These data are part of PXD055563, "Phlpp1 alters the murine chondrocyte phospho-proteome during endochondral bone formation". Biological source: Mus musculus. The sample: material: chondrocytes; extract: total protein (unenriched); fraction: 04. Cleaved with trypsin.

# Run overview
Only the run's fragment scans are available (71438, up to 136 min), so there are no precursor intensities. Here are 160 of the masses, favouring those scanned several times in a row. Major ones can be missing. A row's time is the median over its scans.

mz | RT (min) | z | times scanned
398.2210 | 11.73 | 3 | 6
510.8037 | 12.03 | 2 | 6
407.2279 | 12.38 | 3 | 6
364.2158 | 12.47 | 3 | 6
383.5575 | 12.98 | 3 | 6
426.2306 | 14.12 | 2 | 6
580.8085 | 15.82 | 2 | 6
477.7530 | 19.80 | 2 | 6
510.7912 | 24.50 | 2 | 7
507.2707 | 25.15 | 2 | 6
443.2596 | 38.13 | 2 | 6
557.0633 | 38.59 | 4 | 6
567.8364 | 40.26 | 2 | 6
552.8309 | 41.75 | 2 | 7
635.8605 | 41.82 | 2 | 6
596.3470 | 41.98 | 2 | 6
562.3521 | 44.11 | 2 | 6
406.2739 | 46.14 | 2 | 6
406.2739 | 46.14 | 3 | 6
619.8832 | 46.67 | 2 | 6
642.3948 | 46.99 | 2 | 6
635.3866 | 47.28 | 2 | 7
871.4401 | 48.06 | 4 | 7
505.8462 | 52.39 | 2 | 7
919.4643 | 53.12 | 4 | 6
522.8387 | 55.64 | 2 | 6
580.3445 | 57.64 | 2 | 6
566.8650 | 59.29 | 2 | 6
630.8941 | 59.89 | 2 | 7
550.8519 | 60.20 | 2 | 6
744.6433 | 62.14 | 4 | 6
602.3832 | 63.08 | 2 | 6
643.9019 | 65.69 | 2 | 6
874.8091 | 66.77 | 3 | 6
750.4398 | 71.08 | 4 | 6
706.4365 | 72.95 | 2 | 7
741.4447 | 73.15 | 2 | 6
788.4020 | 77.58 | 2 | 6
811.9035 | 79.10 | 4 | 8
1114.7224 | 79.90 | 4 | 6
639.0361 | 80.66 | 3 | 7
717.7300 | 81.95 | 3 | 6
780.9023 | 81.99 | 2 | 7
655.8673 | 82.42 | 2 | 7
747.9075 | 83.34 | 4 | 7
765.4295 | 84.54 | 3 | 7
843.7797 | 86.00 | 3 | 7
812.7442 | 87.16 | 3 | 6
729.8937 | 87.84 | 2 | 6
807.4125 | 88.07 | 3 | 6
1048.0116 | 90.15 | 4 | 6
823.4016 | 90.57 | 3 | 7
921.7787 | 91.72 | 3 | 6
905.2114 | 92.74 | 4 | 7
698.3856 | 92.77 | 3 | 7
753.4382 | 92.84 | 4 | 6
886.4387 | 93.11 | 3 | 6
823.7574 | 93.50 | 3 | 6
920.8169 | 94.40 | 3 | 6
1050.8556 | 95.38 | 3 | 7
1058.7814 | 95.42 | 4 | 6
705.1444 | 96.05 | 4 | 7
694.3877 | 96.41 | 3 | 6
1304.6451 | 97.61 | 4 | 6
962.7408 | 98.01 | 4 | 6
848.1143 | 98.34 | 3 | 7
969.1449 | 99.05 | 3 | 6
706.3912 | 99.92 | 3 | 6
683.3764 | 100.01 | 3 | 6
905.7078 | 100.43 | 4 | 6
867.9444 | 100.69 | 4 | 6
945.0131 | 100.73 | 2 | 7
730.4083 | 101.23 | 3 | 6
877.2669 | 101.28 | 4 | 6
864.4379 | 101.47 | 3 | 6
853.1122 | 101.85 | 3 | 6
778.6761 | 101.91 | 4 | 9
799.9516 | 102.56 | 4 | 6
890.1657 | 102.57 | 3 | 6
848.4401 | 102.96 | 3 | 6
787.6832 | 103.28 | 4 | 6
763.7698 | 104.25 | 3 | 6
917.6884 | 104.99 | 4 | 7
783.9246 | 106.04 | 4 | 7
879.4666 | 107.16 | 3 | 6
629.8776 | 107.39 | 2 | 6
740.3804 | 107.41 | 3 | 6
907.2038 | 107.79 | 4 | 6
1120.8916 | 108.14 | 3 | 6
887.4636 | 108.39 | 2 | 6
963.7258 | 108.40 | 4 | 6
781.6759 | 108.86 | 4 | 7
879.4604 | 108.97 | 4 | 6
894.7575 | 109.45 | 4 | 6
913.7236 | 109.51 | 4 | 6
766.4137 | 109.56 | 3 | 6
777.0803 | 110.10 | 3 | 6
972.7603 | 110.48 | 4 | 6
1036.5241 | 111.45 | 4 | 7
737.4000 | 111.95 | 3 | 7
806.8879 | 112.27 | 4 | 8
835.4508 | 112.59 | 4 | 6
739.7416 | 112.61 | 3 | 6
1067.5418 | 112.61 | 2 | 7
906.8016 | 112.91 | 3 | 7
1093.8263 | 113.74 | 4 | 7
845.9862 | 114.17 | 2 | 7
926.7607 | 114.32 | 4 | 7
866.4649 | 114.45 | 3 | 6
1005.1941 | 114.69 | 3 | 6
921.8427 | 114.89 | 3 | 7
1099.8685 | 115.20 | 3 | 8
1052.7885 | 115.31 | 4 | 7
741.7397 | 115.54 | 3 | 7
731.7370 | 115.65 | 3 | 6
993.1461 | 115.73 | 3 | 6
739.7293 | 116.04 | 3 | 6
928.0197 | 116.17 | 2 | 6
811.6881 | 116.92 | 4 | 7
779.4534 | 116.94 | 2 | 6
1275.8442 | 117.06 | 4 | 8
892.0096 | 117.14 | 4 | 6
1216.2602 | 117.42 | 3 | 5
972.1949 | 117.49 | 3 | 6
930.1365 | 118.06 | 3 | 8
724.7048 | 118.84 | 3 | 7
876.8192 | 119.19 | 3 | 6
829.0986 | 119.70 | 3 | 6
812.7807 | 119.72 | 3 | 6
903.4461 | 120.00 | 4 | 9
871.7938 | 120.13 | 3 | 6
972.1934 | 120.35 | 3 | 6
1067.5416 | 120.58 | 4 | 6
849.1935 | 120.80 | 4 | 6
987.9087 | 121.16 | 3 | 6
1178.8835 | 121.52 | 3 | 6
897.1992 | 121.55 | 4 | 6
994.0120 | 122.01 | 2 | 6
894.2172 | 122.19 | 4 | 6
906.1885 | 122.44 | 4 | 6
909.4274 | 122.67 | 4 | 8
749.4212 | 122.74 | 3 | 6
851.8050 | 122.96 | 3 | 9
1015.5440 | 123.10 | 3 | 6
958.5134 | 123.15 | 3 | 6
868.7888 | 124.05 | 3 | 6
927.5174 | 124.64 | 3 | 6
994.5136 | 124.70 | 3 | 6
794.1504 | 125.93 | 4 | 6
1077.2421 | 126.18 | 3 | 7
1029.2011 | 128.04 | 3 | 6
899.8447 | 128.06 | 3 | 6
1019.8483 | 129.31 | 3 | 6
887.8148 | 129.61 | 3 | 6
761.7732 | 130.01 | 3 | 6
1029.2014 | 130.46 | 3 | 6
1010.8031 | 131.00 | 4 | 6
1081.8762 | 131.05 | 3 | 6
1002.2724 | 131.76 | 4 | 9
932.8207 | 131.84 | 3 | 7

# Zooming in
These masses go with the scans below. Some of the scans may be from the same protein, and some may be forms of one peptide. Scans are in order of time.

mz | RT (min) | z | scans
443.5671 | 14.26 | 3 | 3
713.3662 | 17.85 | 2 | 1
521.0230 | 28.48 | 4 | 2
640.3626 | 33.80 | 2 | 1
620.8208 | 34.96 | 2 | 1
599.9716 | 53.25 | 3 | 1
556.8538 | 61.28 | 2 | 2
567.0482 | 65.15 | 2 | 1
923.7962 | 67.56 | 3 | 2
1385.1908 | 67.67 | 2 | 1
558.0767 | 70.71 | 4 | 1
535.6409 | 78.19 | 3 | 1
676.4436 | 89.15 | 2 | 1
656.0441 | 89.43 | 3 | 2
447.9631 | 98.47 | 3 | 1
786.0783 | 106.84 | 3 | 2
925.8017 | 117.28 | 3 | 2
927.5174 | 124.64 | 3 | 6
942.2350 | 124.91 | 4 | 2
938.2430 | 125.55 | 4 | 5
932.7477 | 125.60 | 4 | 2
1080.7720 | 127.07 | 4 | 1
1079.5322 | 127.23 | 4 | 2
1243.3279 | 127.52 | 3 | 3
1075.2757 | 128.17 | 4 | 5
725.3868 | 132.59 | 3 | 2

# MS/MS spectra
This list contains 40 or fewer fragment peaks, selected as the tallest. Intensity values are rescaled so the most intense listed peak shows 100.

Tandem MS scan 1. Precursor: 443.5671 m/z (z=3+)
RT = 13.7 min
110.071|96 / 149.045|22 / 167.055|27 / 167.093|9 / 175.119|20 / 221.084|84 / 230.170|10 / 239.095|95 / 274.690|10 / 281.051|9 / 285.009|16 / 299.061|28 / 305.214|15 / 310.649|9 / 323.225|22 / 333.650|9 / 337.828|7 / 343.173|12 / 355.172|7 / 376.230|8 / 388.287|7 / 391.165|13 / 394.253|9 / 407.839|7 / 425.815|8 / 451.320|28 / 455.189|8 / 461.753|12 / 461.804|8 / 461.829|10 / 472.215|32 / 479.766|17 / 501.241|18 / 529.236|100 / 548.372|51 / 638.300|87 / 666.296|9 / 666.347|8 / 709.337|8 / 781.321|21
Peak annotations: 451.320 y1 +K[TMTpro], 548.372 y2 +P, 274.690 y2++, 343.173 b3 +RGE, 472.215 b4 +E, 529.236 b5 +G, 666.296 b6 +H, 333.650 b6++, 781.321 b7 +D, 391.165 b7++, 455.189 b4-NH3, 501.241 a5, 638.300 a6, 110.071 Imm-H, 305.214 intact tag
Peptide call: RGEEGHDPK[TMTpro] [0.99]
Protein: Heterogeneous nuclear ribonucleoprotein A3 (Hnrnpa3, Q8BG05)

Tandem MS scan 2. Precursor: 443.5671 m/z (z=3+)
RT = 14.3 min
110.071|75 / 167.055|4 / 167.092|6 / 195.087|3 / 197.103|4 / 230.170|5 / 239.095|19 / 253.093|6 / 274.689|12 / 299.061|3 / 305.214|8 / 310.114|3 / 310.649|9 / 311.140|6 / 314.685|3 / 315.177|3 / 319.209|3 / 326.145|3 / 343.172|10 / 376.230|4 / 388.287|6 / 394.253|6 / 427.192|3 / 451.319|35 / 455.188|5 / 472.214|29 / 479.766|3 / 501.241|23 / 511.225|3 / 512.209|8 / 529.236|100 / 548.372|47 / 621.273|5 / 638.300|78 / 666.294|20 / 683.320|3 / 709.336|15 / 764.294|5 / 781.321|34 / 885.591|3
Same precursor as scan 1. Recurring here: scan 1's b3, b4, b5, b6, b7, y1, y2 and y2++.
Peak annotations: 451.319 y1 +K[TMTpro], 548.372 y2 +P, 274.689 y2++, 343.172 b3 +RGE, 472.214 b4 +E, 529.236 b5 +G, 666.294 b6 +H, 781.321 b7 +D, 197.103 b2-NH3, 326.145 b3-NH3, 455.188 b4-NH3, 511.225 b5-H2O, 512.209 b5-NH3, 764.294 b7-NH3, 315.177 a3, 501.241 a5, 638.300 a6, 167.092 internal GH-CO, 195.087 internal GH, 253.093 internal HD, 310.114 internal GHD, 110.071 Imm-H, 305.214 intact tag
Peptide call: RGEEGHDPK[TMTpro] [0.99]
Protein: Heterogeneous nuclear ribonucleoprotein A3 (Hnrnpa3, Q8BG05)

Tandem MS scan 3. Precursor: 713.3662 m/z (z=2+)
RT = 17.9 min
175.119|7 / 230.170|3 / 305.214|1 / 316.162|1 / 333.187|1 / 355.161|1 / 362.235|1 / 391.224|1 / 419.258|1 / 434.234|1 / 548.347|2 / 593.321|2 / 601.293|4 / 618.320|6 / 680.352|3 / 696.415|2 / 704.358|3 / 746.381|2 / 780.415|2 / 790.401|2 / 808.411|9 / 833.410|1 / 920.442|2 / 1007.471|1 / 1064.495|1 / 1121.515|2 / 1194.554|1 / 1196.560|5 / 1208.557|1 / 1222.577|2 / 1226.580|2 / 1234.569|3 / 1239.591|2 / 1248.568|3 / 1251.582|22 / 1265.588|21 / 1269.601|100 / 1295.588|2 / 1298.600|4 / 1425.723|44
Peak annotations: 175.119 y1 +R, 333.187 y3 +SA, 434.234 y4 +T, 618.320 y6 +PS, 746.381 y7 +Q, 833.410 y8 +S, 920.442 y9 +S, 1007.471 y10 +S, 1064.495 y11 +G, 362.235 b1 +[TMTpro]-G, 419.258 b2 +G, 593.321 b4 +SS, 680.352 b5 +S, 808.411 b6 +Q, 316.162 y3-NH3, 601.293 y6-NH3, 790.401 b6-H2O, 780.415 a6, 704.358 precursor-H2O++, 1425.723 precursor, 305.214 intact tag
Peptide call: [TMTpro]-GGSSSQPSTSAR [0.99]
Protein: E3 ubiquitin-protein ligase UHRF2 (Uhrf2, Q7TMI3)

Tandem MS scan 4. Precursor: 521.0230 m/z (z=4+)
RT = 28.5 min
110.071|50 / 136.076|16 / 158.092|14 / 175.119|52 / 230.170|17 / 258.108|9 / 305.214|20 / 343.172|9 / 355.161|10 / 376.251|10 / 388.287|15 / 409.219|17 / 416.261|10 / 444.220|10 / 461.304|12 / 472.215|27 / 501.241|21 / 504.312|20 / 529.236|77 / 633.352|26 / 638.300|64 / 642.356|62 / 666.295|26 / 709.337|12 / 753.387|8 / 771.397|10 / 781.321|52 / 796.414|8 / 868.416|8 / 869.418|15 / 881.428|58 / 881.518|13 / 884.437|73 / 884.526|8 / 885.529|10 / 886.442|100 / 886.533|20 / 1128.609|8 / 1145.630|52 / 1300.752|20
Against scan 1, this peptide measures about 752.38 Da heavier. The peaks in common include that scan's b3, b4, b5, b6 and b7. Shifted by that mass: that scan's y2 to 1300.752 (y8 here).
Peak annotations: 175.119 y1 +R, 416.261 y3 +QL, 642.356 y5 +PE, 771.397 y6 +E, 1300.752 y8 +PK[TMTpro], 343.172 b3 +RGE, 472.215 b4 +E, 529.236 b5 +G, 666.295 b6 +H, 781.321 b7 +D, 158.092 y1-NH3, 753.387 y6-H2O, 444.220 a4, 501.241 a5, 638.300 a6, 355.161 internal PEQ, 110.071 Imm-H, 305.214 intact tag
Peptide call: RGEEGHDPK[TMTpro]EPEQLR [0.99]
Protein: Heterogeneous nuclear ribonucleoprotein A3 (Hnrnpa3, Q8BG05)

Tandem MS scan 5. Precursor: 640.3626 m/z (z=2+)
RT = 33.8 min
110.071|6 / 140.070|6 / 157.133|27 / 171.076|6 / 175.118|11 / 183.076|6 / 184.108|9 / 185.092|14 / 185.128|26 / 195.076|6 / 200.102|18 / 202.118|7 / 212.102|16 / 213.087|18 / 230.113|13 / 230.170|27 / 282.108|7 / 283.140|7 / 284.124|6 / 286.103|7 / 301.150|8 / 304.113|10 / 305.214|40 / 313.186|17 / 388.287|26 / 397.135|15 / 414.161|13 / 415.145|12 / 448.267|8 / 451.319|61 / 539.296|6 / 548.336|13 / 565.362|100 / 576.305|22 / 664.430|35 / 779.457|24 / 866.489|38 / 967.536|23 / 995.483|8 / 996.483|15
Peak annotations: 451.319 y1 +K[TMTpro], 565.362 y2 +N, 664.430 y3 +V, 779.457 y4 +D, 866.489 y5 +S, 967.536 y6 +T, 185.128 b2 +LA, 313.186 b3 +Q, 548.336 y2-NH3, 539.296 y7-H2O++, 157.133 a2, 200.102 internal AQ, 202.118 internal QT-CO, 212.102 internal QT-H2O, 230.113 internal QT, 283.140 internal AQT-H2O, 286.103 internal TSD-H2O, 301.150 internal AQT, 304.113 internal TSD, 305.214 intact tag
Peptide call: LAQTSDVNK[TMTpro] [0.99]
Protein: Rho GTPase-activating protein 17 (Arhgap17, Q3UIA2)

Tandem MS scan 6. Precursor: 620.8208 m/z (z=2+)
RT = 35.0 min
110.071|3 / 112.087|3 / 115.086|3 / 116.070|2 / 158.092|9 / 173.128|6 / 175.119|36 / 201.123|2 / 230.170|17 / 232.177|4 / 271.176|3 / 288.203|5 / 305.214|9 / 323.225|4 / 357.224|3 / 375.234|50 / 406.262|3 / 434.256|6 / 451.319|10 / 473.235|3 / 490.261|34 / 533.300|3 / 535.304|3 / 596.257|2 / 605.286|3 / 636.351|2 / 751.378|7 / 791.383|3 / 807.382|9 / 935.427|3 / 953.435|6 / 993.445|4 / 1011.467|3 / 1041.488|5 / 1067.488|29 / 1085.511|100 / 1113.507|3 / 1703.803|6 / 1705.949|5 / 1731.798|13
Peak annotations: 175.119 y1 +R, 288.203 y2 +L, 375.234 y3 +S, 490.261 y4 +D, 605.286 y5 +D, 807.382 y7 +TT, 434.256 b1 +[TMTpro]-E, 535.304 b2 +T, 636.351 b3 +T, 751.378 b4 +D, 953.435 b6 +DS, 158.092 y1-NH3, 271.176 y2-NH3, 357.224 y3-H2O, 473.235 y4-NH3, 935.427 b6-H2O, 406.262 a1, 173.128 internal SL-CO, 201.123 internal SL, 112.087 Imm-R-NH3, 305.214 intact tag
Peptide call: [TMTpro]-ETTDDSLR [0.99]
Protein: Heterogeneous nuclear ribonucleoprotein A3 (Hnrnpa3, Q8BG05)

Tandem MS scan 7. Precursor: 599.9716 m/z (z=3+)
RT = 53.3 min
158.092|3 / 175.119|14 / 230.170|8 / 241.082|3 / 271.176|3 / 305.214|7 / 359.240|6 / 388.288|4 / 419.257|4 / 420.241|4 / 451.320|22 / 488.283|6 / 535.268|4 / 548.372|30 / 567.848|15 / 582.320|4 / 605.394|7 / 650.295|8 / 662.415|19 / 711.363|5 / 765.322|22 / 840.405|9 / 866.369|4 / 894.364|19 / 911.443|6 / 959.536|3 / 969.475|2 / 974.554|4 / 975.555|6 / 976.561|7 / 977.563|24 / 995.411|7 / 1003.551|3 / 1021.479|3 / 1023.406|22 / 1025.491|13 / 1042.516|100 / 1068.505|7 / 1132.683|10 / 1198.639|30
Peak annotations: 451.320 y1 +K[TMTpro], 548.372 y2 +P, 605.394 y3 +G, 662.415 y4 +G, 420.241 b1 +[TMTpro]-D, 535.268 b2 +D, 650.295 b3 +D, 765.322 b4 +D, 894.364 b5 +E, 1023.406 b6 +E, 866.369 a5, 995.411 a6, 305.214 intact tag
Peptide call: [TMTpro]-DDDDEEIGGPK[TMTpro] [0.99]
Protein: N-alpha-acetyltransferase 15, NatA auxiliary subunit (Naa15, Q80UM3)
Probable co-eluting peptide: [TMTpro]-NYEEALR (2+, m/z 599.82): 175.119 y1, 359.240 y3, 488.283 y4, 582.320 b2, 711.363 b3, 840.405 b4, 911.443 b5

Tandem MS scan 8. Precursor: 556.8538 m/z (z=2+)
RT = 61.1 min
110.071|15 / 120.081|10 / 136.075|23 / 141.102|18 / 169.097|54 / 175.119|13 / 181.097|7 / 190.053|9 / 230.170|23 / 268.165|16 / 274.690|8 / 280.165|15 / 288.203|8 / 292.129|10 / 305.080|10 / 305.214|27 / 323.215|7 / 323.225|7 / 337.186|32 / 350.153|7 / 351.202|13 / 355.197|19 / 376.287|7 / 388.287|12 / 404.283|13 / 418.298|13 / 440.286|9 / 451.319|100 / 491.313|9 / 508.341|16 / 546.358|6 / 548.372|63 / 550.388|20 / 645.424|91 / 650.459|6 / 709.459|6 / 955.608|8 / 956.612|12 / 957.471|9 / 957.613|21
Peak annotations: 451.319 y1 +K[TMTpro], 548.372 y2 +P, 645.424 y3 +P, 169.097 b2 +PA, 268.165 b3 +V, 355.197 b4 +S, 337.186 b4-H2O, 141.102 a2, 305.214 intact tag
Peptide call: PAVSLPPK[TMTpro] [0.99]
Protein: N-alpha-acetyltransferase 15, NatA auxiliary subunit (Naa15, Q80UM3)

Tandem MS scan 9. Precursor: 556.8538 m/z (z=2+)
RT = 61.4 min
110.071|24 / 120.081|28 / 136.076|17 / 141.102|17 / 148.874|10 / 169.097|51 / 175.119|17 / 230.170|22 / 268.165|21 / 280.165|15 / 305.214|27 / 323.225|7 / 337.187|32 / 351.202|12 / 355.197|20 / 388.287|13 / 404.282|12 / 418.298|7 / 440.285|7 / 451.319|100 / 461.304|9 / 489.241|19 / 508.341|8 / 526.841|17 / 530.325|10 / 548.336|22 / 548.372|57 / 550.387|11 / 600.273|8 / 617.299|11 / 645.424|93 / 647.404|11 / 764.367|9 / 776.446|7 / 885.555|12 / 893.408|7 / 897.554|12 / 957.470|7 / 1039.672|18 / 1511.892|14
The same precursor as scan 8 and at about the same time. Recurring here: that scan's b2, b3, b4, y1, y2 and y3.
Peak annotations: 451.319 y1 +K[TMTpro], 548.372 y2 +P, 645.424 y3 +P, 169.097 b2 +PA, 268.165 b3 +V, 355.197 b4 +S, 337.187 b4-H2O, 141.102 a2, 548.336 precursor-NH3++, 305.214 intact tag
Peptide call: PAVSLPPK[TMTpro] [0.99]
Protein: N-alpha-acetyltransferase 15, NatA auxiliary subunit (Naa15, Q80UM3)

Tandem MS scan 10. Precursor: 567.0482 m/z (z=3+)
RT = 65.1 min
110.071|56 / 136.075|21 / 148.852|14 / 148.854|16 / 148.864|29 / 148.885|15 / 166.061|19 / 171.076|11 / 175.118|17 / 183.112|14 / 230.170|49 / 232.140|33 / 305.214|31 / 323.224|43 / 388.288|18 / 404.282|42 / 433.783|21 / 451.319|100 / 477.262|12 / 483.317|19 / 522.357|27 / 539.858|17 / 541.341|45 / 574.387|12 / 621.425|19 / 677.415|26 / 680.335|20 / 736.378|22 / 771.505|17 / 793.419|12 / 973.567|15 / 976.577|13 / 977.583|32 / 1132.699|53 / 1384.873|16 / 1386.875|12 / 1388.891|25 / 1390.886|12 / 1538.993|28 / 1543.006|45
Peak annotations: 451.319 y1 +K[TMTpro], 522.357 y2 +A, 621.425 y3 +V, 433.783 b2++ +[TMTpro]-K[TMTpro]E, 483.317 b3++ +V, 539.858 b4++ +I, 305.214 intact tag
Peptide call: [TMTpro]-K[TMTpro]EVIVAK[TMTpro] [0.98]
Protein: RAC-alpha serine/threonine-protein kinase (Akt1, P31750)

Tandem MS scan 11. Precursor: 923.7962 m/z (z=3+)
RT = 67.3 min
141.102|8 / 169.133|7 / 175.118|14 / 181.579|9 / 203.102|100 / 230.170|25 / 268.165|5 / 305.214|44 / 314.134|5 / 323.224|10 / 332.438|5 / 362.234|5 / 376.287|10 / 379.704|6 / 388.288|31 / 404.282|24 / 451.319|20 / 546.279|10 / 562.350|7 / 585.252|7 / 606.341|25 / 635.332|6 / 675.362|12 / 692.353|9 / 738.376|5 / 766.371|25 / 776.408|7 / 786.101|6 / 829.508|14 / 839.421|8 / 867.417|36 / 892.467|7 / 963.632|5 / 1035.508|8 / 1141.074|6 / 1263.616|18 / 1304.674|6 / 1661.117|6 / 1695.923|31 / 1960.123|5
Peak annotations: 203.102 y2 +PS, 404.282 b1 +[TMTpro]-V, 606.341 b3 +SD, 766.371 b4 +C[Carbamidomethyl], 867.417 b5 +T, 1035.508 b7 +PA, 1263.616 b9 +VE, 1695.923 b10 +K[TMTpro], 314.134 y3-H2O, 376.287 a1, 738.376 a4, 839.421 a5, 268.165 internal PAV, 562.350 internal EK[TMTpro], 585.252 internal PVSDAD, 829.508 internal PAVEK[TMTpro], 305.214 intact tag
Peptide call: [TMTpro]-VSDC[Carbamidomethyl]TPAVEK[TMTpro]PVSDADASEPS [0.90]
Protein: Golgi reassembly-stacking protein 2 (Gorasp2, Q99JX3)

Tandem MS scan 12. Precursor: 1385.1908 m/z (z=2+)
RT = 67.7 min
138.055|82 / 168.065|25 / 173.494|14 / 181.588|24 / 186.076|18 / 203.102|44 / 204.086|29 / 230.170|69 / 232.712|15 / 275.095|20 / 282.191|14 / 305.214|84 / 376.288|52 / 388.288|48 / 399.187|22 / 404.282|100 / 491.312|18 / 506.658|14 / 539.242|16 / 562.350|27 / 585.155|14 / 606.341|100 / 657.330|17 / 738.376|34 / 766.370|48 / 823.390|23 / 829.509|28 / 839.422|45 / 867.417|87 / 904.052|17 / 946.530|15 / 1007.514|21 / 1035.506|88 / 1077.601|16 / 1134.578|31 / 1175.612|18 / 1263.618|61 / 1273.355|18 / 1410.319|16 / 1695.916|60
Same neutral mass as scan 11, at another charge and at about the same time. Shared peaks include scan 11's b1, b3, b4, b5, b7, b9, b10 and y2.
Peak annotations: 203.102 y2 +PS, 404.282 b1 +[TMTpro]-V, 491.312 b2 +S, 606.341 b3 +D, 766.370 b4 +C[Carbamidomethyl], 867.417 b5 +T, 1035.506 b7 +PA, 1134.578 b8 +V, 1263.618 b9 +E, 1695.916 b10 +K[TMTpro], 946.530 b12++ +PV, 376.288 a1, 738.376 a4, 839.422 a5, 1007.514 a7, 399.187 internal PVSD, 562.350 internal EK[TMTpro], 829.509 internal PAVEK[TMTpro], 305.214 intact tag
Peptide call: [TMTpro]-VSDC[Carbamidomethyl]TPAVEK[TMTpro]PVSDADASEPS [0.99]
Protein: Golgi reassembly-stacking protein 2 (Gorasp2, Q99JX3)

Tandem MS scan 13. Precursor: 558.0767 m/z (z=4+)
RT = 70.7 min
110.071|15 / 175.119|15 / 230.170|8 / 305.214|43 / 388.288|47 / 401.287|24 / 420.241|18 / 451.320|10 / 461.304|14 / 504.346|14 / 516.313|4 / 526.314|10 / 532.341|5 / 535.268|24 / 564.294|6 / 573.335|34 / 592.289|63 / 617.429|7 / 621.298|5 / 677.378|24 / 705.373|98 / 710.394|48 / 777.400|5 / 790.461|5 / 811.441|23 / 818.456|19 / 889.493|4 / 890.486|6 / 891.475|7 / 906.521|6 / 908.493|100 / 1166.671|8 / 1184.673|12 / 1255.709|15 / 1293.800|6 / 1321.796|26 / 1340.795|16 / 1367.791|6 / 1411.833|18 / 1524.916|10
Peak annotations: 175.119 y1 +R, 401.287 y3 +II, 516.313 y4 +D, 573.335 y5 +G, 710.394 y6 +H, 811.441 y7 +T, 908.493 y8 +P, 1340.795 y9 +K[TMTpro], 1411.833 y10 +A, 1524.916 y11 +L, 420.241 b1 +[TMTpro]-D, 535.268 b2 +N[Deamidated], 592.289 b3 +G, 705.373 b4 +L, 818.456 b5 +L, 889.493 b6 +A, 1321.796 b7 +K[TMTpro], 890.486 y8-H2O, 891.475 y8-NH3, 564.294 a3, 677.378 a4, 790.461 a5, 1293.800 a7, 504.346 internal AK[TMTpro], 617.429 internal LAK[TMTpro], 621.298 internal PTHGDI, 110.071 Imm-H, 305.214 intact tag
Peptide call: [TMTpro]-DN[Deamidated]GLLAK[TMTpro]PTHGDIIR [0.99]
Protein: Ornithine aminotransferase, mitochondrial (Oat, P29758)

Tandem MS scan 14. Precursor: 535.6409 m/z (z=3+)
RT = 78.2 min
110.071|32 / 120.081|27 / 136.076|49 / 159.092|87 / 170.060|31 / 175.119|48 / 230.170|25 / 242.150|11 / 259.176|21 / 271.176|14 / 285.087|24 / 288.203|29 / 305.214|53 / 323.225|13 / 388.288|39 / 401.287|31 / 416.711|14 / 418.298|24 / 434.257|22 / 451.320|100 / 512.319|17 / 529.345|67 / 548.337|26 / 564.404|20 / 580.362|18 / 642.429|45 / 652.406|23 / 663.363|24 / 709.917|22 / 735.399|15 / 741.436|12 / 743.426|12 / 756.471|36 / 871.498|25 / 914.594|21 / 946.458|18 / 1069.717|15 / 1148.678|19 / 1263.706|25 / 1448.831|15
Peak annotations: 175.119 y1 +R, 288.203 y2 +L, 401.287 y3 +I, 529.345 y4 +Q, 642.429 y5 +L, 756.471 y6 +N, 871.498 y7 +D, 652.406 y8++ +K[TMTpro], 709.917 y9++ +D, 271.176 y2-NH3, 512.319 y4-NH3, 416.711 b4-NH3++, 946.458 b5-NH3, 242.150 internal LQ, 548.337 internal DK[TMTpro], 663.363 internal DK[TMTpro]D, 159.092 Imm-W, 305.214 intact tag
Peptide call: WDK[TMTpro]DNLQILR [0.99]
Protein: N-alpha-acetyltransferase 15, NatA auxiliary subunit (Naa15, Q80UM3)

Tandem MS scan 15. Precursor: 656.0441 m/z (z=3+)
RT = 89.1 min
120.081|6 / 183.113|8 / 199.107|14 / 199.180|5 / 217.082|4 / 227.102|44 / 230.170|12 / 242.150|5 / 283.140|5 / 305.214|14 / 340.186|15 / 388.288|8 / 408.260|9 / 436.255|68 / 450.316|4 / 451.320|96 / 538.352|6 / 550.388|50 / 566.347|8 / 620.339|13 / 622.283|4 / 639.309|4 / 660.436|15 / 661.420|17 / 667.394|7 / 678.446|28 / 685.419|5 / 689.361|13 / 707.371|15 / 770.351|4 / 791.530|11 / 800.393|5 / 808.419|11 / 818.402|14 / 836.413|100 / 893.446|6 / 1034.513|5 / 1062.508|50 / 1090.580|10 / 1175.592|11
Peak annotations: 451.320 y1 +K[TMTpro], 550.388 y2 +V, 678.446 y3 +Q, 791.530 y4 +I, 436.255 b1 +[TMTpro]-M, 620.339 b3 +PS, 707.371 b4 +S, 836.413 b5 +E, 1062.508 b7 +PE, 1175.592 b8 +L, 660.436 y3-H2O, 661.420 y3-NH3, 689.361 b4-H2O, 818.402 b5-H2O, 408.260 a1, 808.419 a5, 1034.513 a7, 199.107 internal EP-CO, 217.082 internal SE, 227.102 internal EP, 242.150 internal IQ, 340.186 internal PEL, 305.214 intact tag
Peptide call: [TMTpro]-MPSSEPELIQVK[TMTpro] [0.99]
Protein: Neutral amino acid transporter B(0) (Slc1a5, P51912)

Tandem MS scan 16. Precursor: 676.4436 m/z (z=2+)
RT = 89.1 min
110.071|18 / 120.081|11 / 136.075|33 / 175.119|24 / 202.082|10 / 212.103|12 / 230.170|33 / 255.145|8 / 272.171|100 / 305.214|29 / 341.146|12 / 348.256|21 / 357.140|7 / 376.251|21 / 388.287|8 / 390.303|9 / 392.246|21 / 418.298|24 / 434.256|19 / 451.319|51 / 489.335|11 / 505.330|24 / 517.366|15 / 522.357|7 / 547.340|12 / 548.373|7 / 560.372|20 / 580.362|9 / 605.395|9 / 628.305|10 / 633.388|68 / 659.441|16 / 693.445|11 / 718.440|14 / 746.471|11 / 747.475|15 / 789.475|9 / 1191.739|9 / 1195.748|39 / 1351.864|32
Peak annotations: 451.319 y1 +K[TMTpro], 580.362 y2 +E, 693.445 y3 +L, 376.251 b1 +[TMTpro]-A, 489.335 b2 +L, 560.372 b3 +A, 659.441 b4 +V, 348.256 a1, 305.214 intact tag
Peptide call: [TMTpro]-ALAVLEK[TMTpro] [0.90]; [TMTpro]-ALAVIEK[TMTpro] [0.05]
Protein: Rho GTPase-activating protein 17 (Arhgap17, Q3UIA2) (or a close relative)

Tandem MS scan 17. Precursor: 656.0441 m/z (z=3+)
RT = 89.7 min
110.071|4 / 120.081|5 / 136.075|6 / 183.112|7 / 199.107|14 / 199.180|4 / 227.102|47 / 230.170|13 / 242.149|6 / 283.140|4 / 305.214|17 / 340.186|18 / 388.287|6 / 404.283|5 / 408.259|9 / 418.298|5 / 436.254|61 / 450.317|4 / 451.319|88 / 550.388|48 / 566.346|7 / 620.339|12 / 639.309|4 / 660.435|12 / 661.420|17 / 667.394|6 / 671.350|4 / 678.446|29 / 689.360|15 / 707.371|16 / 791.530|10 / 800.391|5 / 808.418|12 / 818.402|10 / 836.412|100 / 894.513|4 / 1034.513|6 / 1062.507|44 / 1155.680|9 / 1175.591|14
Same precursor as scan 15. The peaks in common include scan 15's b4, b5, b7, b8, y1, y2, y3 and y4.
Peak annotations: 451.319 y1 +K[TMTpro], 550.388 y2 +V, 678.446 y3 +Q, 791.530 y4 +I, 436.254 b1 +[TMTpro]-M, 620.339 b3 +PS, 707.371 b4 +S, 836.412 b5 +E, 1062.507 b7 +PE, 1175.591 b8 +L, 660.435 y3-H2O, 661.420 y3-NH3, 689.360 b4-H2O, 818.402 b5-H2O, 408.259 a1, 808.418 a5, 1034.513 a7, 199.107 internal EP-CO, 227.102 internal EP, 242.149 internal IQ, 340.186 internal PEL, 305.214 intact tag
Peptide call: [TMTpro]-MPSSEPELIQVK[TMTpro] [0.99]
Protein: Neutral amino acid transporter B(0) (Slc1a5, P51912)

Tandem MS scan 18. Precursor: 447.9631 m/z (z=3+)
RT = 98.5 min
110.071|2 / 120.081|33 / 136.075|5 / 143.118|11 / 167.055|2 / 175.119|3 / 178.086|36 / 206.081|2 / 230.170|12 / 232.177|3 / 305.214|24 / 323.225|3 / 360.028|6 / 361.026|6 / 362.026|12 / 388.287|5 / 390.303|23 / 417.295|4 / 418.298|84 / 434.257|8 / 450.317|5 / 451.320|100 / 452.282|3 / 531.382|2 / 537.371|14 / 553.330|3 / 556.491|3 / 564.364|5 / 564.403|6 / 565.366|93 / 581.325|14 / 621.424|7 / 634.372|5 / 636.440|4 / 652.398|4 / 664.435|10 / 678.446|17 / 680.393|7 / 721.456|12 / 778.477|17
Peak annotations: 451.320 y1 +K[TMTpro], 564.403 y2 +I, 621.424 y3 +G, 678.446 y4 +G, 418.298 b1 +[TMTpro]-I, 565.366 b2 +F, 664.435 b3 +V, 721.456 b4 +G, 778.477 b5 +G, 390.303 a1, 537.371 a2, 636.440 a3, 120.081 Imm-F, 305.214 intact tag
Peptide call: [TMTpro]-IFVGGIK[TMTpro] [0.35]; [TMTpro]-LFVGGIK[TMTpro] [0.35]; [TMTpro]-LFVGGLK[TMTpro] [0.25]
Protein: Heterogeneous nuclear ribonucleoprotein A3 (Hnrnpa3, Q8BG05) (or a close relative)

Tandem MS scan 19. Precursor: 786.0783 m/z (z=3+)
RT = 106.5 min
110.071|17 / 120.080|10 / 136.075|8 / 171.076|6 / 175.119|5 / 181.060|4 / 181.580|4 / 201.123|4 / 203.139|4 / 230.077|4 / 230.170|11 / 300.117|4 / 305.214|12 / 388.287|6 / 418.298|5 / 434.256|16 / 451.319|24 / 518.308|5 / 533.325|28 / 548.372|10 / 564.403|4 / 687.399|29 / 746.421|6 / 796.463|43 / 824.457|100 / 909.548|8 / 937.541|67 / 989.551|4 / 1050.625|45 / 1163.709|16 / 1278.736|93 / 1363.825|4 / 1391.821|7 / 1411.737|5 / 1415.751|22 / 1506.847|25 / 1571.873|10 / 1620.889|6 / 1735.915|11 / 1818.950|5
Peak annotations: 203.139 y2 +AL, 434.256 b1 +[TMTpro]-E, 533.325 b2 +V, 687.399 b4 +PG, 824.457 b5 +H, 937.541 b6 +I, 1050.625 b7 +L, 1163.709 b8 +L, 1278.736 b9 +D, 1391.821 b10 +I, 1506.847 b11 +D, 1620.889 b12 +N, 1735.915 b13 +D, 1818.950 b14-H2O, 796.463 a5, 909.548 a6, 1363.825 a10, 230.077 internal DN, 518.308 internal PGHIL, 110.071 Imm-H, 305.214 intact tag
Peptide call: [TMTpro]-EVPGHILLDIDNDTESTAL [0.99]
Protein: Rho GTPase-activating protein 17 (Arhgap17, Q3UIA2)

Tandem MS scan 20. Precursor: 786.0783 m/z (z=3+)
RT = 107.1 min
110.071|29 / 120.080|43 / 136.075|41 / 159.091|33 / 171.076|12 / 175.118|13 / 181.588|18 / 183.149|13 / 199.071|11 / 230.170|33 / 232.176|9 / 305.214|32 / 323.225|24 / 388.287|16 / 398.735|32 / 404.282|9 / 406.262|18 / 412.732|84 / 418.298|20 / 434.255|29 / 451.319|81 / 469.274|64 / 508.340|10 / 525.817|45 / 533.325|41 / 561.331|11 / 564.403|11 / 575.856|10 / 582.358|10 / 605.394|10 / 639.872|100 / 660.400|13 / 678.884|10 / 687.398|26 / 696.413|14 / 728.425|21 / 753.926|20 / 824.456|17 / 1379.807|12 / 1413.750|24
The same precursor as scan 19. The peaks in common include scan 19's b1, b2, b4 and b5.
Peak annotations: 434.255 b1 +[TMTpro]-E, 533.325 b2 +V, 687.398 b4 +PG, 824.456 b5 +H, 412.732 b5++, 469.274 b6++ +I, 525.817 b7++ +L, 582.358 b8++ +L, 639.872 b9++ +D, 696.413 b10++ +I, 753.926 b11++ +D, 406.262 a1, 110.071 Imm-H, 305.214 intact tag
Peptide call: [TMTpro]-EVPGHILLDIDNDTESTAL [0.99]
Protein: Rho GTPase-activating protein 17 (Arhgap17, Q3UIA2)

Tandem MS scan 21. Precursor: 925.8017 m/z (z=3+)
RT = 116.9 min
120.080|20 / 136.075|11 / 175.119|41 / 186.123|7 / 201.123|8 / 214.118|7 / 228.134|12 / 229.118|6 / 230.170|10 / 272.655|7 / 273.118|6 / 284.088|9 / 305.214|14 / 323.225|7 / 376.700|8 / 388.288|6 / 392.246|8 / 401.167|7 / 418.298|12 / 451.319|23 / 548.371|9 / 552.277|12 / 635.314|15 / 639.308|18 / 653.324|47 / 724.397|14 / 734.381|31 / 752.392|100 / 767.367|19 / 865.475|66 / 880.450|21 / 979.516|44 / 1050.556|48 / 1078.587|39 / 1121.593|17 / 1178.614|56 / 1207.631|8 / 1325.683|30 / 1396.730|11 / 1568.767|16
Peak annotations: 175.119 y1 +R, 639.308 y5, 767.367 y6 +Q, 880.450 y7 +L, 1050.556 y9 +GL, 1121.593 y10 +A, 1178.614 y11 +G, 1325.683 y12 +F, 1396.730 y13 +A, 1568.767 y15 +GD, 392.246 b1 +[TMTpro]-S, 552.277 b2 +C[Carbamidomethyl], 653.324 b3 +T, 752.392 b4 +V, 865.475 b5 +L, 979.516 b6 +N, 1078.587 b7 +V, 1207.631 b8 +E, 273.118 y2-NH3, 635.314 b3-H2O, 734.381 b4-H2O, 724.397 a4, 186.123 internal NV-CO, 201.123 internal TV, 214.118 internal NV, 228.134 internal LN, 229.118 internal VE, 401.167 internal VEGD, 120.080 Imm-F, 136.075 Imm-Y, 305.214 intact tag
Peptide call: [TMTpro]-SC[Carbamidomethyl]TVLNVEGDAFGAGLLQSYVDR [0.99]
Protein: Neutral amino acid transporter B(0) (Slc1a5, P51912)

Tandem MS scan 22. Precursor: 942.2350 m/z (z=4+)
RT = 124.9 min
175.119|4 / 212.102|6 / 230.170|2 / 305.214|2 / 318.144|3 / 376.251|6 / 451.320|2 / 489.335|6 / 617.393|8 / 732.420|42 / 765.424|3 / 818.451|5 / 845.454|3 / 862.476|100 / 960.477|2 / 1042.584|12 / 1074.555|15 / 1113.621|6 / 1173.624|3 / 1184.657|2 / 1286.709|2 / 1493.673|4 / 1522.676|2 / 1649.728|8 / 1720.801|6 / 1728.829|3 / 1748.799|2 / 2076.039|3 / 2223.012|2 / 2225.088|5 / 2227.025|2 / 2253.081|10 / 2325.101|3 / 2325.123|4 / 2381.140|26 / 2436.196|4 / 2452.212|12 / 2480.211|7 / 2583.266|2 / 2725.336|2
Peak annotations: 175.119 y1 +R, 765.424 y7, 862.476 y8 +P, 1074.555 y10 +PD, 1173.624 y11 +V, 1286.709 y12 +I, 376.251 b1 +[TMTpro]-A, 489.335 b2 +L, 617.393 b3 +Q, 732.420 b4 +D, 1042.584 b7 +PNV, 1113.621 b8 +A, 1184.657 b9 +A, 1728.829 b13, 2253.081 b18, 2381.140 b20 +AG, 2480.211 b21 +V, 845.454 y8-NH3, 960.477 y9-NH3, 2225.088 a18, 2452.212 a21, 212.102 internal PN, 318.144 internal PGY, 305.214 intact tag
Peptide call: [TMTpro]-ALQDPNVAAFMVEPIQGEAGVIVPDPGYLTGVR and a calcium ion in place of two protons (+37.947 Da), position not fixed by the fragments [0.90]
Protein: Ornithine aminotransferase, mitochondrial (Oat, P29758)

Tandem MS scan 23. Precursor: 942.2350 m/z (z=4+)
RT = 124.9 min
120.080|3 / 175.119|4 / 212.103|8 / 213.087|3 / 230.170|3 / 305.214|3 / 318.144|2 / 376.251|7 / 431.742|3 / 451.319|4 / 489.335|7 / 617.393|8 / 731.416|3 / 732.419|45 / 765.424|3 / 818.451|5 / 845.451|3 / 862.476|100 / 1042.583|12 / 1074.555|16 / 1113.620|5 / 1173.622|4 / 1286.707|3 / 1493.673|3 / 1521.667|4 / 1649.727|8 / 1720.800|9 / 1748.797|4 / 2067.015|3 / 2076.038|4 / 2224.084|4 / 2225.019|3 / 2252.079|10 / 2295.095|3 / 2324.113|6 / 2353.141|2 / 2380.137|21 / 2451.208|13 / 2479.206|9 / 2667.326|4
Peak annotations: 175.119 y1 +R, 765.424 y7, 862.476 y8 +P, 431.742 y8++, 1074.555 y10 +PD, 1173.622 y11 +V, 1286.707 y12 +I, 376.251 b1 +[TMTpro]-A, 489.335 b2 +L, 617.393 b3 +Q, 732.419 b4 +D, 1042.583 b7 +PNV, 1113.620 b8 +A, 2067.015 b16, 2324.113 b19 +GEA, 845.451 y8-NH3, 212.103 internal PN, 213.087 internal DP, 318.144 internal PGY, 120.080 Imm-F, 305.214 intact tag
Peptide call: [TMTpro]-ALQDPNVAAFMVEPIQGEAGVIVPDPGYLTGVR plus a calcium ion in place of two protons (+37.947 Da), site not determined [0.40]; something else [0.60]
Protein: Ornithine aminotransferase, mitochondrial (Oat, P29758), if the peptide is right

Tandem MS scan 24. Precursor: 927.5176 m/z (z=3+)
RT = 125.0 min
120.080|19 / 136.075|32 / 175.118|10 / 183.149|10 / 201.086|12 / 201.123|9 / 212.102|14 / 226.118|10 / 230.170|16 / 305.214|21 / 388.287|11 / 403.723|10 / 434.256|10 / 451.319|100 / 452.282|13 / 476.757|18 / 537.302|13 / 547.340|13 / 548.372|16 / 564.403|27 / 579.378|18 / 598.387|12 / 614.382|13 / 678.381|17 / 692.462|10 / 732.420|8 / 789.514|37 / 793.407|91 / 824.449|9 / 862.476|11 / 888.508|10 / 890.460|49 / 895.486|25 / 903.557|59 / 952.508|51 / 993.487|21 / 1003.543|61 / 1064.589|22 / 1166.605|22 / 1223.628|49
Peak annotations: 451.319 y1 +K[TMTpro], 579.378 y2 +Q, 692.462 y3 +I, 903.557 y5 +PN, 452.282 y5++, 434.256 b1 +[TMTpro]-E, 547.340 b2 +I, 678.381 b3 +M, 793.407 b4 +D, 890.460 b5 +P, 1003.543 b6 +L, 1166.605 b7 +Y, 1223.628 b8 +G, 201.086 internal AE, 212.102 internal PN, 136.075 Imm-Y, 305.214 intact tag
Peptide call: [TMTpro]-EIMDPLYGIAEVEIPNIQK[TMTpro] [0.99]
Protein: Rho GTPase-activating protein 17 (Arhgap17, Q3UIA2)

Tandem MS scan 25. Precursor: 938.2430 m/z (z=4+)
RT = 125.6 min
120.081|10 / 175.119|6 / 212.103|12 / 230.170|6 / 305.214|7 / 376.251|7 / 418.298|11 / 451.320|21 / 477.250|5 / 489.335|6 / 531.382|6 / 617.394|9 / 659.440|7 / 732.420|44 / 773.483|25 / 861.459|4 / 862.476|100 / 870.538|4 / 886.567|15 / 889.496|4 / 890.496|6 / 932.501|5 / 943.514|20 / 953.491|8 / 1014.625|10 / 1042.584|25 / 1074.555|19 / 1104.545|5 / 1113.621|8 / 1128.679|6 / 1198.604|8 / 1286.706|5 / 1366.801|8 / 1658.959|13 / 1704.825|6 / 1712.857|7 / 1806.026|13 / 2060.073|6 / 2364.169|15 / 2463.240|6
Peak annotations: 175.119 y1 +R, 862.476 y8, 1074.555 y10 +PD, 1286.706 y12 +IV, 2060.073 y20, 376.251 b1 +[TMTpro]-A, 489.335 b2 +L, 617.394 b3 +Q, 732.420 b4 +D, 943.514 b6 +PN, 1042.584 b7 +V, 1113.621 b8 +A, 212.103 internal PN, 120.081 Imm-F, 305.214 intact tag
Peptide call: [TMTpro]-ALQDPNVAAFMVEPIQGEAGVIVPDPGYLTGVR plus a sodium ion in place of a proton (+21.982 Da), site not determined [0.40]; something else [0.60]
Protein: Ornithine aminotransferase, mitochondrial (Oat, P29758), if the peptide is right

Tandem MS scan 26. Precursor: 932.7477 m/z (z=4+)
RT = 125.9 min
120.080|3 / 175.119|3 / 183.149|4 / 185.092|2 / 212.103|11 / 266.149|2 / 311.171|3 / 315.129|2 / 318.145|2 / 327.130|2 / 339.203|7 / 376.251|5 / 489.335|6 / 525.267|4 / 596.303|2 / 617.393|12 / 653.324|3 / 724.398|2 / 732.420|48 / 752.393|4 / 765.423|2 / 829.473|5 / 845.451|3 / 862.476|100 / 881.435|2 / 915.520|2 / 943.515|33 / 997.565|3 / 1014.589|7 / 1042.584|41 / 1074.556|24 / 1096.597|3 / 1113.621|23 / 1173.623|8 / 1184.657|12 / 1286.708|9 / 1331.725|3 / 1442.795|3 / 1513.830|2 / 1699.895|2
Against scan 22, the neutral mass is about 37.95 Da lighter. Shared peaks include scan 22's b8, b9, y1, y7, y8, y10, y11 and y12.
Peak annotations: 175.119 y1 +R, 765.423 y7, 862.476 y8 +P, 1074.556 y10 +PD, 1173.623 y11 +V, 1286.708 y12 +I, 1442.795 y14 +GV, 1513.830 y15 +A, 1699.895 y17 +GE, 376.251 b1 +[TMTpro]-A, 489.335 b2 +L, 617.393 b3 +Q, 732.420 b4 +D, 829.473 b5 +P, 943.515 b6 +N, 1042.584 b7 +V, 1113.621 b8 +A, 1184.657 b9 +A, 1331.725 b10 +F, 845.451 y8-NH3, 1096.597 b8-NH3, 915.520 a6, 1014.589 a7, 212.103 internal PN, 311.171 internal PNV, 315.129 internal QGE, 318.145 internal PGY, 327.130 internal DPN, 339.203 internal PIQ, 525.267 internal PIQGE, 596.303 internal PIQGEA, 120.080 Imm-F
Peptide call: [TMTpro]-ALQDPNVAAFMVEPIQGEAGVIVPDPGYLTGVR [0.99]
Protein: Ornithine aminotransferase, mitochondrial (Oat, P29758)

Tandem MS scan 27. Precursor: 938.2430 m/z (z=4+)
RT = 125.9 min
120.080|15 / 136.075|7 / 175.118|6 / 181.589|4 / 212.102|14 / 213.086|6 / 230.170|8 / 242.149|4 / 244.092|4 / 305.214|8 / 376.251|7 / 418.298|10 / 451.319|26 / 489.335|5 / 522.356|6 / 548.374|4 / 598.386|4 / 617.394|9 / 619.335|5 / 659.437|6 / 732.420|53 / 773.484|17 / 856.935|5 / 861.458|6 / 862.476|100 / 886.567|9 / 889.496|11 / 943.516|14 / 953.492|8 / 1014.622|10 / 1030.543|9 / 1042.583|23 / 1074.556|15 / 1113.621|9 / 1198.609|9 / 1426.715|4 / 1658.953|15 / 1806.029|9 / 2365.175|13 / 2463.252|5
Peak annotations: none made
Peptide call: none found

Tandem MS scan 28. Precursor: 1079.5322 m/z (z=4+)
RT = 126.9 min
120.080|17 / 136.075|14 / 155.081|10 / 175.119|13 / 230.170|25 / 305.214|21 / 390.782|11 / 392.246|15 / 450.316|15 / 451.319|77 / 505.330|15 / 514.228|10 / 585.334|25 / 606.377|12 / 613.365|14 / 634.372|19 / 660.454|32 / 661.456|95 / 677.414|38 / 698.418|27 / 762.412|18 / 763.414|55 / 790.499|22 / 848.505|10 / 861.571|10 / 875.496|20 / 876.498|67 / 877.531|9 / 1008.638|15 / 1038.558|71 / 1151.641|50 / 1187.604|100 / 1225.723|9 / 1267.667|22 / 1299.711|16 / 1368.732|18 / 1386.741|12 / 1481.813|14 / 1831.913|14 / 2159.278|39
Peak annotations: 175.119 y1 +R, 585.334 y5, 698.418 y6 +L, 1187.604 y10, 1831.913 y16, 606.377 b3 +[TMTpro]-TLS, 677.414 b4 +A, 790.499 b5 +I, 877.531 b6 +S, 1267.667 b10, 120.080 Imm-F, 136.075 Imm-Y, 305.214 intact tag
Peptide call: [TMTpro]-TLSAISSSTDPTSYDGFGPFM[Oxidation]PGFETIPYNDLPALER via the M+1 peak [0.45]; [TMTpro]-TLSAISSSTDPTSYDGFGPFMP[Oxidation]GFETIPYNDLPALER via the M+1 peak [0.15]; [TMTpro]-TLSAISSSTDP[Oxidation]TSYDGFGPFMPGFETIPYNDLPALER via the M+1 peak [0.15]; [TMTpro]-TLSAISSSTDPTSYDGFGP[Oxidation]FMPGFETIPYNDLPALER via the M+1 peak [0.15]
Protein: Ornithine aminotransferase, mitochondrial (Oat, P29758)

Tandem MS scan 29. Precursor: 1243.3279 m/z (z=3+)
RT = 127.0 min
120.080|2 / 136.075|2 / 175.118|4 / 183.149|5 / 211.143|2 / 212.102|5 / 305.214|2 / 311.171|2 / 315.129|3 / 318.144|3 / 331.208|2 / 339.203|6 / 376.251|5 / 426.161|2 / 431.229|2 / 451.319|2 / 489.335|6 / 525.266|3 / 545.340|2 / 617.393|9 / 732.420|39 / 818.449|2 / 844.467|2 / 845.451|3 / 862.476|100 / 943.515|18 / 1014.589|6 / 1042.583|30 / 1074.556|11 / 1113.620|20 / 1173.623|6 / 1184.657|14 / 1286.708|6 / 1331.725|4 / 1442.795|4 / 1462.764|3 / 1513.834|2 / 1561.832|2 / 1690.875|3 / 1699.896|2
Same neutral mass as scan 26, in a different charge state. Shared peaks include scan 26's y1, y8, y10, y11, y12, y14, y15 and y17.
Peak annotations: 175.118 y1 +R, 331.208 y3 +GV, 545.340 y5 +LT, 862.476 y8 +PGY, 1074.556 y10 +PD, 1173.623 y11 +V, 1286.708 y12 +I, 1442.795 y14 +GV, 1513.834 y15 +A, 1699.896 y17 +GE, 376.251 b1 +[TMTpro]-A, 489.335 b2 +L, 617.393 b3 +Q, 732.420 b4 +D, 943.515 b6 +PN, 1042.583 b7 +V, 1113.620 b8 +A, 1184.657 b9 +A, 1331.725 b10 +F, 1462.764 b11 +M, 1561.832 b12 +V, 1690.875 b13 +E, 844.467 y8-H2O, 845.451 y8-NH3, 1014.589 a7, 183.149 internal PI-CO, 211.143 internal PI, 212.102 internal PN, 311.171 internal PNV, 315.129 internal QGE, 318.144 internal PGY, 339.203 internal PIQ, 431.229 internal PGYL, 525.266 internal PIQGE, 120.080 Imm-F, 136.075 Imm-Y, 305.214 intact tag
Peptide call: [TMTpro]-ALQDPNVAAFMVEPIQGEAGVIVPDPGYLTGVR [0.99]
Protein: Ornithine aminotransferase, mitochondrial (Oat, P29758)

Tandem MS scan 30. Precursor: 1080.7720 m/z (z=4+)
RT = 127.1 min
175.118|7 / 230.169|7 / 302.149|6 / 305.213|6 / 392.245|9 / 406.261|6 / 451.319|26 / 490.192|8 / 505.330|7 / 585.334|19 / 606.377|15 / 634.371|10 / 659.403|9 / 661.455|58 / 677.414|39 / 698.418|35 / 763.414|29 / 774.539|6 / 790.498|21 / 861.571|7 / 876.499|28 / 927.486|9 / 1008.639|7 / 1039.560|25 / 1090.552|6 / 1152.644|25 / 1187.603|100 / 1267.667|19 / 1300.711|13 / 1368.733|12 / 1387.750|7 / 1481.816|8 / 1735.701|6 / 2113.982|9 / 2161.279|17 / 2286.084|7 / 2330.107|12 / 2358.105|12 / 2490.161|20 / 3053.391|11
Peak annotations: none made
Peptide call: unidentified

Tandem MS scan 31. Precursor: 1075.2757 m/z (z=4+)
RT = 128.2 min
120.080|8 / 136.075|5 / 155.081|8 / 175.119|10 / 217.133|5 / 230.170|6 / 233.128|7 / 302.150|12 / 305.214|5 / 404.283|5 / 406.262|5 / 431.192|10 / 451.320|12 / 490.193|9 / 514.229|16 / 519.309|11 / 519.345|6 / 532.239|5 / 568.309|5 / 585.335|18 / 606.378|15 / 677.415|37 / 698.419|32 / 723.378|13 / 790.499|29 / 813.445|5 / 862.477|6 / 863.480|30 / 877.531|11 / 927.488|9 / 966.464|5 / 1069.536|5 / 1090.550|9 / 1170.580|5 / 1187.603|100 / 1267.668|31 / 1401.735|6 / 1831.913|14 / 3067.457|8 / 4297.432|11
Peak annotations: 175.119 y1 +R, 585.335 y5, 698.419 y6 +L, 813.445 y7 +D, 927.488 y8 +N, 1090.550 y9 +Y, 1187.603 y10 +P, 1401.735 y12 +TI, 1831.913 y16, 406.262 b1 +[TMTpro]-T, 519.345 b2 +L, 606.378 b3 +S, 677.415 b4 +A, 790.499 b5 +I, 877.531 b6 +S, 1267.668 b10, 568.309 y5-NH3, 1170.580 y10-NH3, 155.081 internal GP, 302.150 internal FGP, 431.192 internal PGFE, 490.193 internal PYND, 532.239 internal PGFET, 120.080 Imm-F, 136.075 Imm-Y, 305.214 intact tag
Peptide call: [TMTpro]-TLSAISSSTDPTSYDGFGPFMPGFETIPYNDLPALER [0.90]
Protein: Ornithine aminotransferase, mitochondrial (Oat, P29758)

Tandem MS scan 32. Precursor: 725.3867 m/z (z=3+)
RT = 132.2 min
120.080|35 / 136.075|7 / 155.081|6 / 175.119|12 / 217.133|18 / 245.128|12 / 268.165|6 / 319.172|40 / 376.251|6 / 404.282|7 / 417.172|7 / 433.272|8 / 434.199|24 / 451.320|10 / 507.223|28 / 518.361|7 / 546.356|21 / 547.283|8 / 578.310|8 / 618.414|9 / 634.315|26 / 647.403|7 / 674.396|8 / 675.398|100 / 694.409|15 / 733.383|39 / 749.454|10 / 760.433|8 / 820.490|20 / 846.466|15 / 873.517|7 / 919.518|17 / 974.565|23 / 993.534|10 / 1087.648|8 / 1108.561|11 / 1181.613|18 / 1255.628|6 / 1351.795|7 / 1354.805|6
Peak annotations: 175.119 y1 +R, 319.172 y3 +GS, 434.199 y4 +N[Deamidated], 547.283 y5 +I, 634.315 y6 +S, 733.383 y7 +V, 846.466 y8 +I, 993.534 y9 +F, 1108.561 y10 +D, 1255.628 y11 +F, 376.251 b1 +[TMTpro]-A, 433.272 b2 +G, 546.356 b3 +L, 675.398 b4 +E, 919.518 b6 +PF, 1181.613 b8 +FD, 417.172 y4-NH3, 518.361 a3, 647.403 a4, 217.133 internal PF-CO, 245.128 internal PF, 507.223 internal PFFD, 120.080 Imm-F
Peptide call: [TMTpro]-AGLEPFFDFIVSIN[Deamidated]GSR [0.99]
Protein: Golgi reassembly-stacking protein 2 (Gorasp2, Q99JX3)

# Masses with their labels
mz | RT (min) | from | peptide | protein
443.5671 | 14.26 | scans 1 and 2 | RGEEGHDPK[TMTpro] | Hnrnpa3
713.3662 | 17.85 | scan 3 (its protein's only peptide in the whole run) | [TMTpro]-GGSSSQPSTSAR | Uhrf2 (rests on one peptide)
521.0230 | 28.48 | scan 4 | RGEEGHDPK[TMTpro]EPEQLR | Hnrnpa3
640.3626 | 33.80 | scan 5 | LAQTSDVNK[TMTpro] | Arhgap17
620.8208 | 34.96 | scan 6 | [TMTpro]-ETTDDSLR | Hnrnpa3
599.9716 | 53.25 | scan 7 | [TMTpro]-DDDDEEIGGPK[TMTpro] | Naa15
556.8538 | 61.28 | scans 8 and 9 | PAVSLPPK[TMTpro] | Naa15
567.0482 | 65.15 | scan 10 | [TMTpro]-K[TMTpro]EVIVAK[TMTpro] | Akt1
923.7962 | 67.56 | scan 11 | [TMTpro]-VSDC[Carbamidomethyl]TPAVEK[TMTpro]PVSDADASEPS | Gorasp2
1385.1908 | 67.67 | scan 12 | [TMTpro]-VSDC[Carbamidomethyl]TPAVEK[TMTpro]PVSDADASEPS | Gorasp2
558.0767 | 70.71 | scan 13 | [TMTpro]-DN[Deamidated]GLLAK[TMTpro]PTHGDIIR | Oat
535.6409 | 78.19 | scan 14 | WDK[TMTpro]DNLQILR | Naa15
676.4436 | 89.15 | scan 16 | [TMTpro]-ALAVLEK[TMTpro] | Arhgap17 (or a close relative)
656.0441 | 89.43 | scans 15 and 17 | [TMTpro]-MPSSEPELIQVK[TMTpro] | Slc1a5
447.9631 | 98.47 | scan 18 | [TMTpro]-IFVGGIK[TMTpro] (I or L uncertain) | Hnrnpa3 (or a close relative)
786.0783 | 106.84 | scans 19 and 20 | [TMTpro]-EVPGHILLDIDNDTESTAL | Arhgap17
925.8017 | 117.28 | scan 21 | [TMTpro]-SC[Carbamidomethyl]TVLNVEGDAFGAGLLQSYVDR | Slc1a5
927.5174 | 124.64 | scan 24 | [TMTpro]-EIMDPLYGIAEVEIPNIQK[TMTpro] | Arhgap17
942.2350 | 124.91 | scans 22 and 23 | [TMTpro]-ALQDPNVAAFMVEPIQGEAGVIVPDPGYLTGVR, carrying a calcium ion in place of two protons (+37.947 Da) at an undetermined site | Oat
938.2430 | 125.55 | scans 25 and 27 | [TMTpro]-ALQDPNVAAFMVEPIQGEAGVIVPDPGYLTGVR and a sodium ion in place of a proton (+21.982 Da), position not fixed by the fragments (only a guess) | Oat, if the peptide is right
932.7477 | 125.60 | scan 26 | [TMTpro]-ALQDPNVAAFMVEPIQGEAGVIVPDPGYLTGVR | Oat
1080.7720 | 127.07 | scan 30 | unlabelled | -
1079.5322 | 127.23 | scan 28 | [TMTpro]-TLSAISSSTDPTSYDGFGPFM[Oxidation]PGFETIPYNDLPALER via the M+1 peak (site uncertain) | Oat
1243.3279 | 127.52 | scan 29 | [TMTpro]-ALQDPNVAAFMVEPIQGEAGVIVPDPGYLTGVR | Oat
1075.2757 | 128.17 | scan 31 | [TMTpro]-TLSAISSSTDPTSYDGFGPFMPGFETIPYNDLPALER | Oat
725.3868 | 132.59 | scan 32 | [TMTpro]-AGLEPFFDFIVSIN[Deamidated]GSR | Gorasp2

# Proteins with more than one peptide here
- Scans 1, 2, 4, 6 and 18: 4 peptides of Heterogeneous nuclear ribonucleoprotein A3 (Hnrnpa3, Q8BG05). These scans cover residues 21-35, 45-52 and 128-134 of its 379 residues. 1 of the peptides could also come from a close relative.
- Scans 5, 16, 19, 20 and 24: 4 peptides of Rho GTPase-activating protein 17 (Arhgap17, Q3UIA2). These scans cover residues 118-136, 226-232, 385-393 and 828-846 of its 846 residues. 1 of the peptides could also come from a close relative.
- Scans 7, 8, 9 and 14: 3 peptides of N-alpha-acetyltransferase 15, NatA auxiliary subunit (Naa15, Q80UM3). These scans cover residues 2-9, 109-118 and 629-639 of its 865 residues.
- Scans 11, 12 and 32: 2 peptides of Golgi reassembly-stacking protein 2 (Gorasp2, Q99JX3). These scans cover residues 31-47 and 431-451 of its 451 residues.
- Scans 13, 22, 26, 28, 29 and 31: 3 peptides of Ornithine aminotransferase, mitochondrial (Oat, P29758). These scans cover residues 181-250 and 399-413 of its 439 residues. Scans 23 and 25 may belong here too.
- Scans 15, 17 and 21: 2 peptides of Neutral amino acid transporter B(0) (Slc1a5, P51912). These scans cover residues 478-500 and 503-514 of its 553 residues.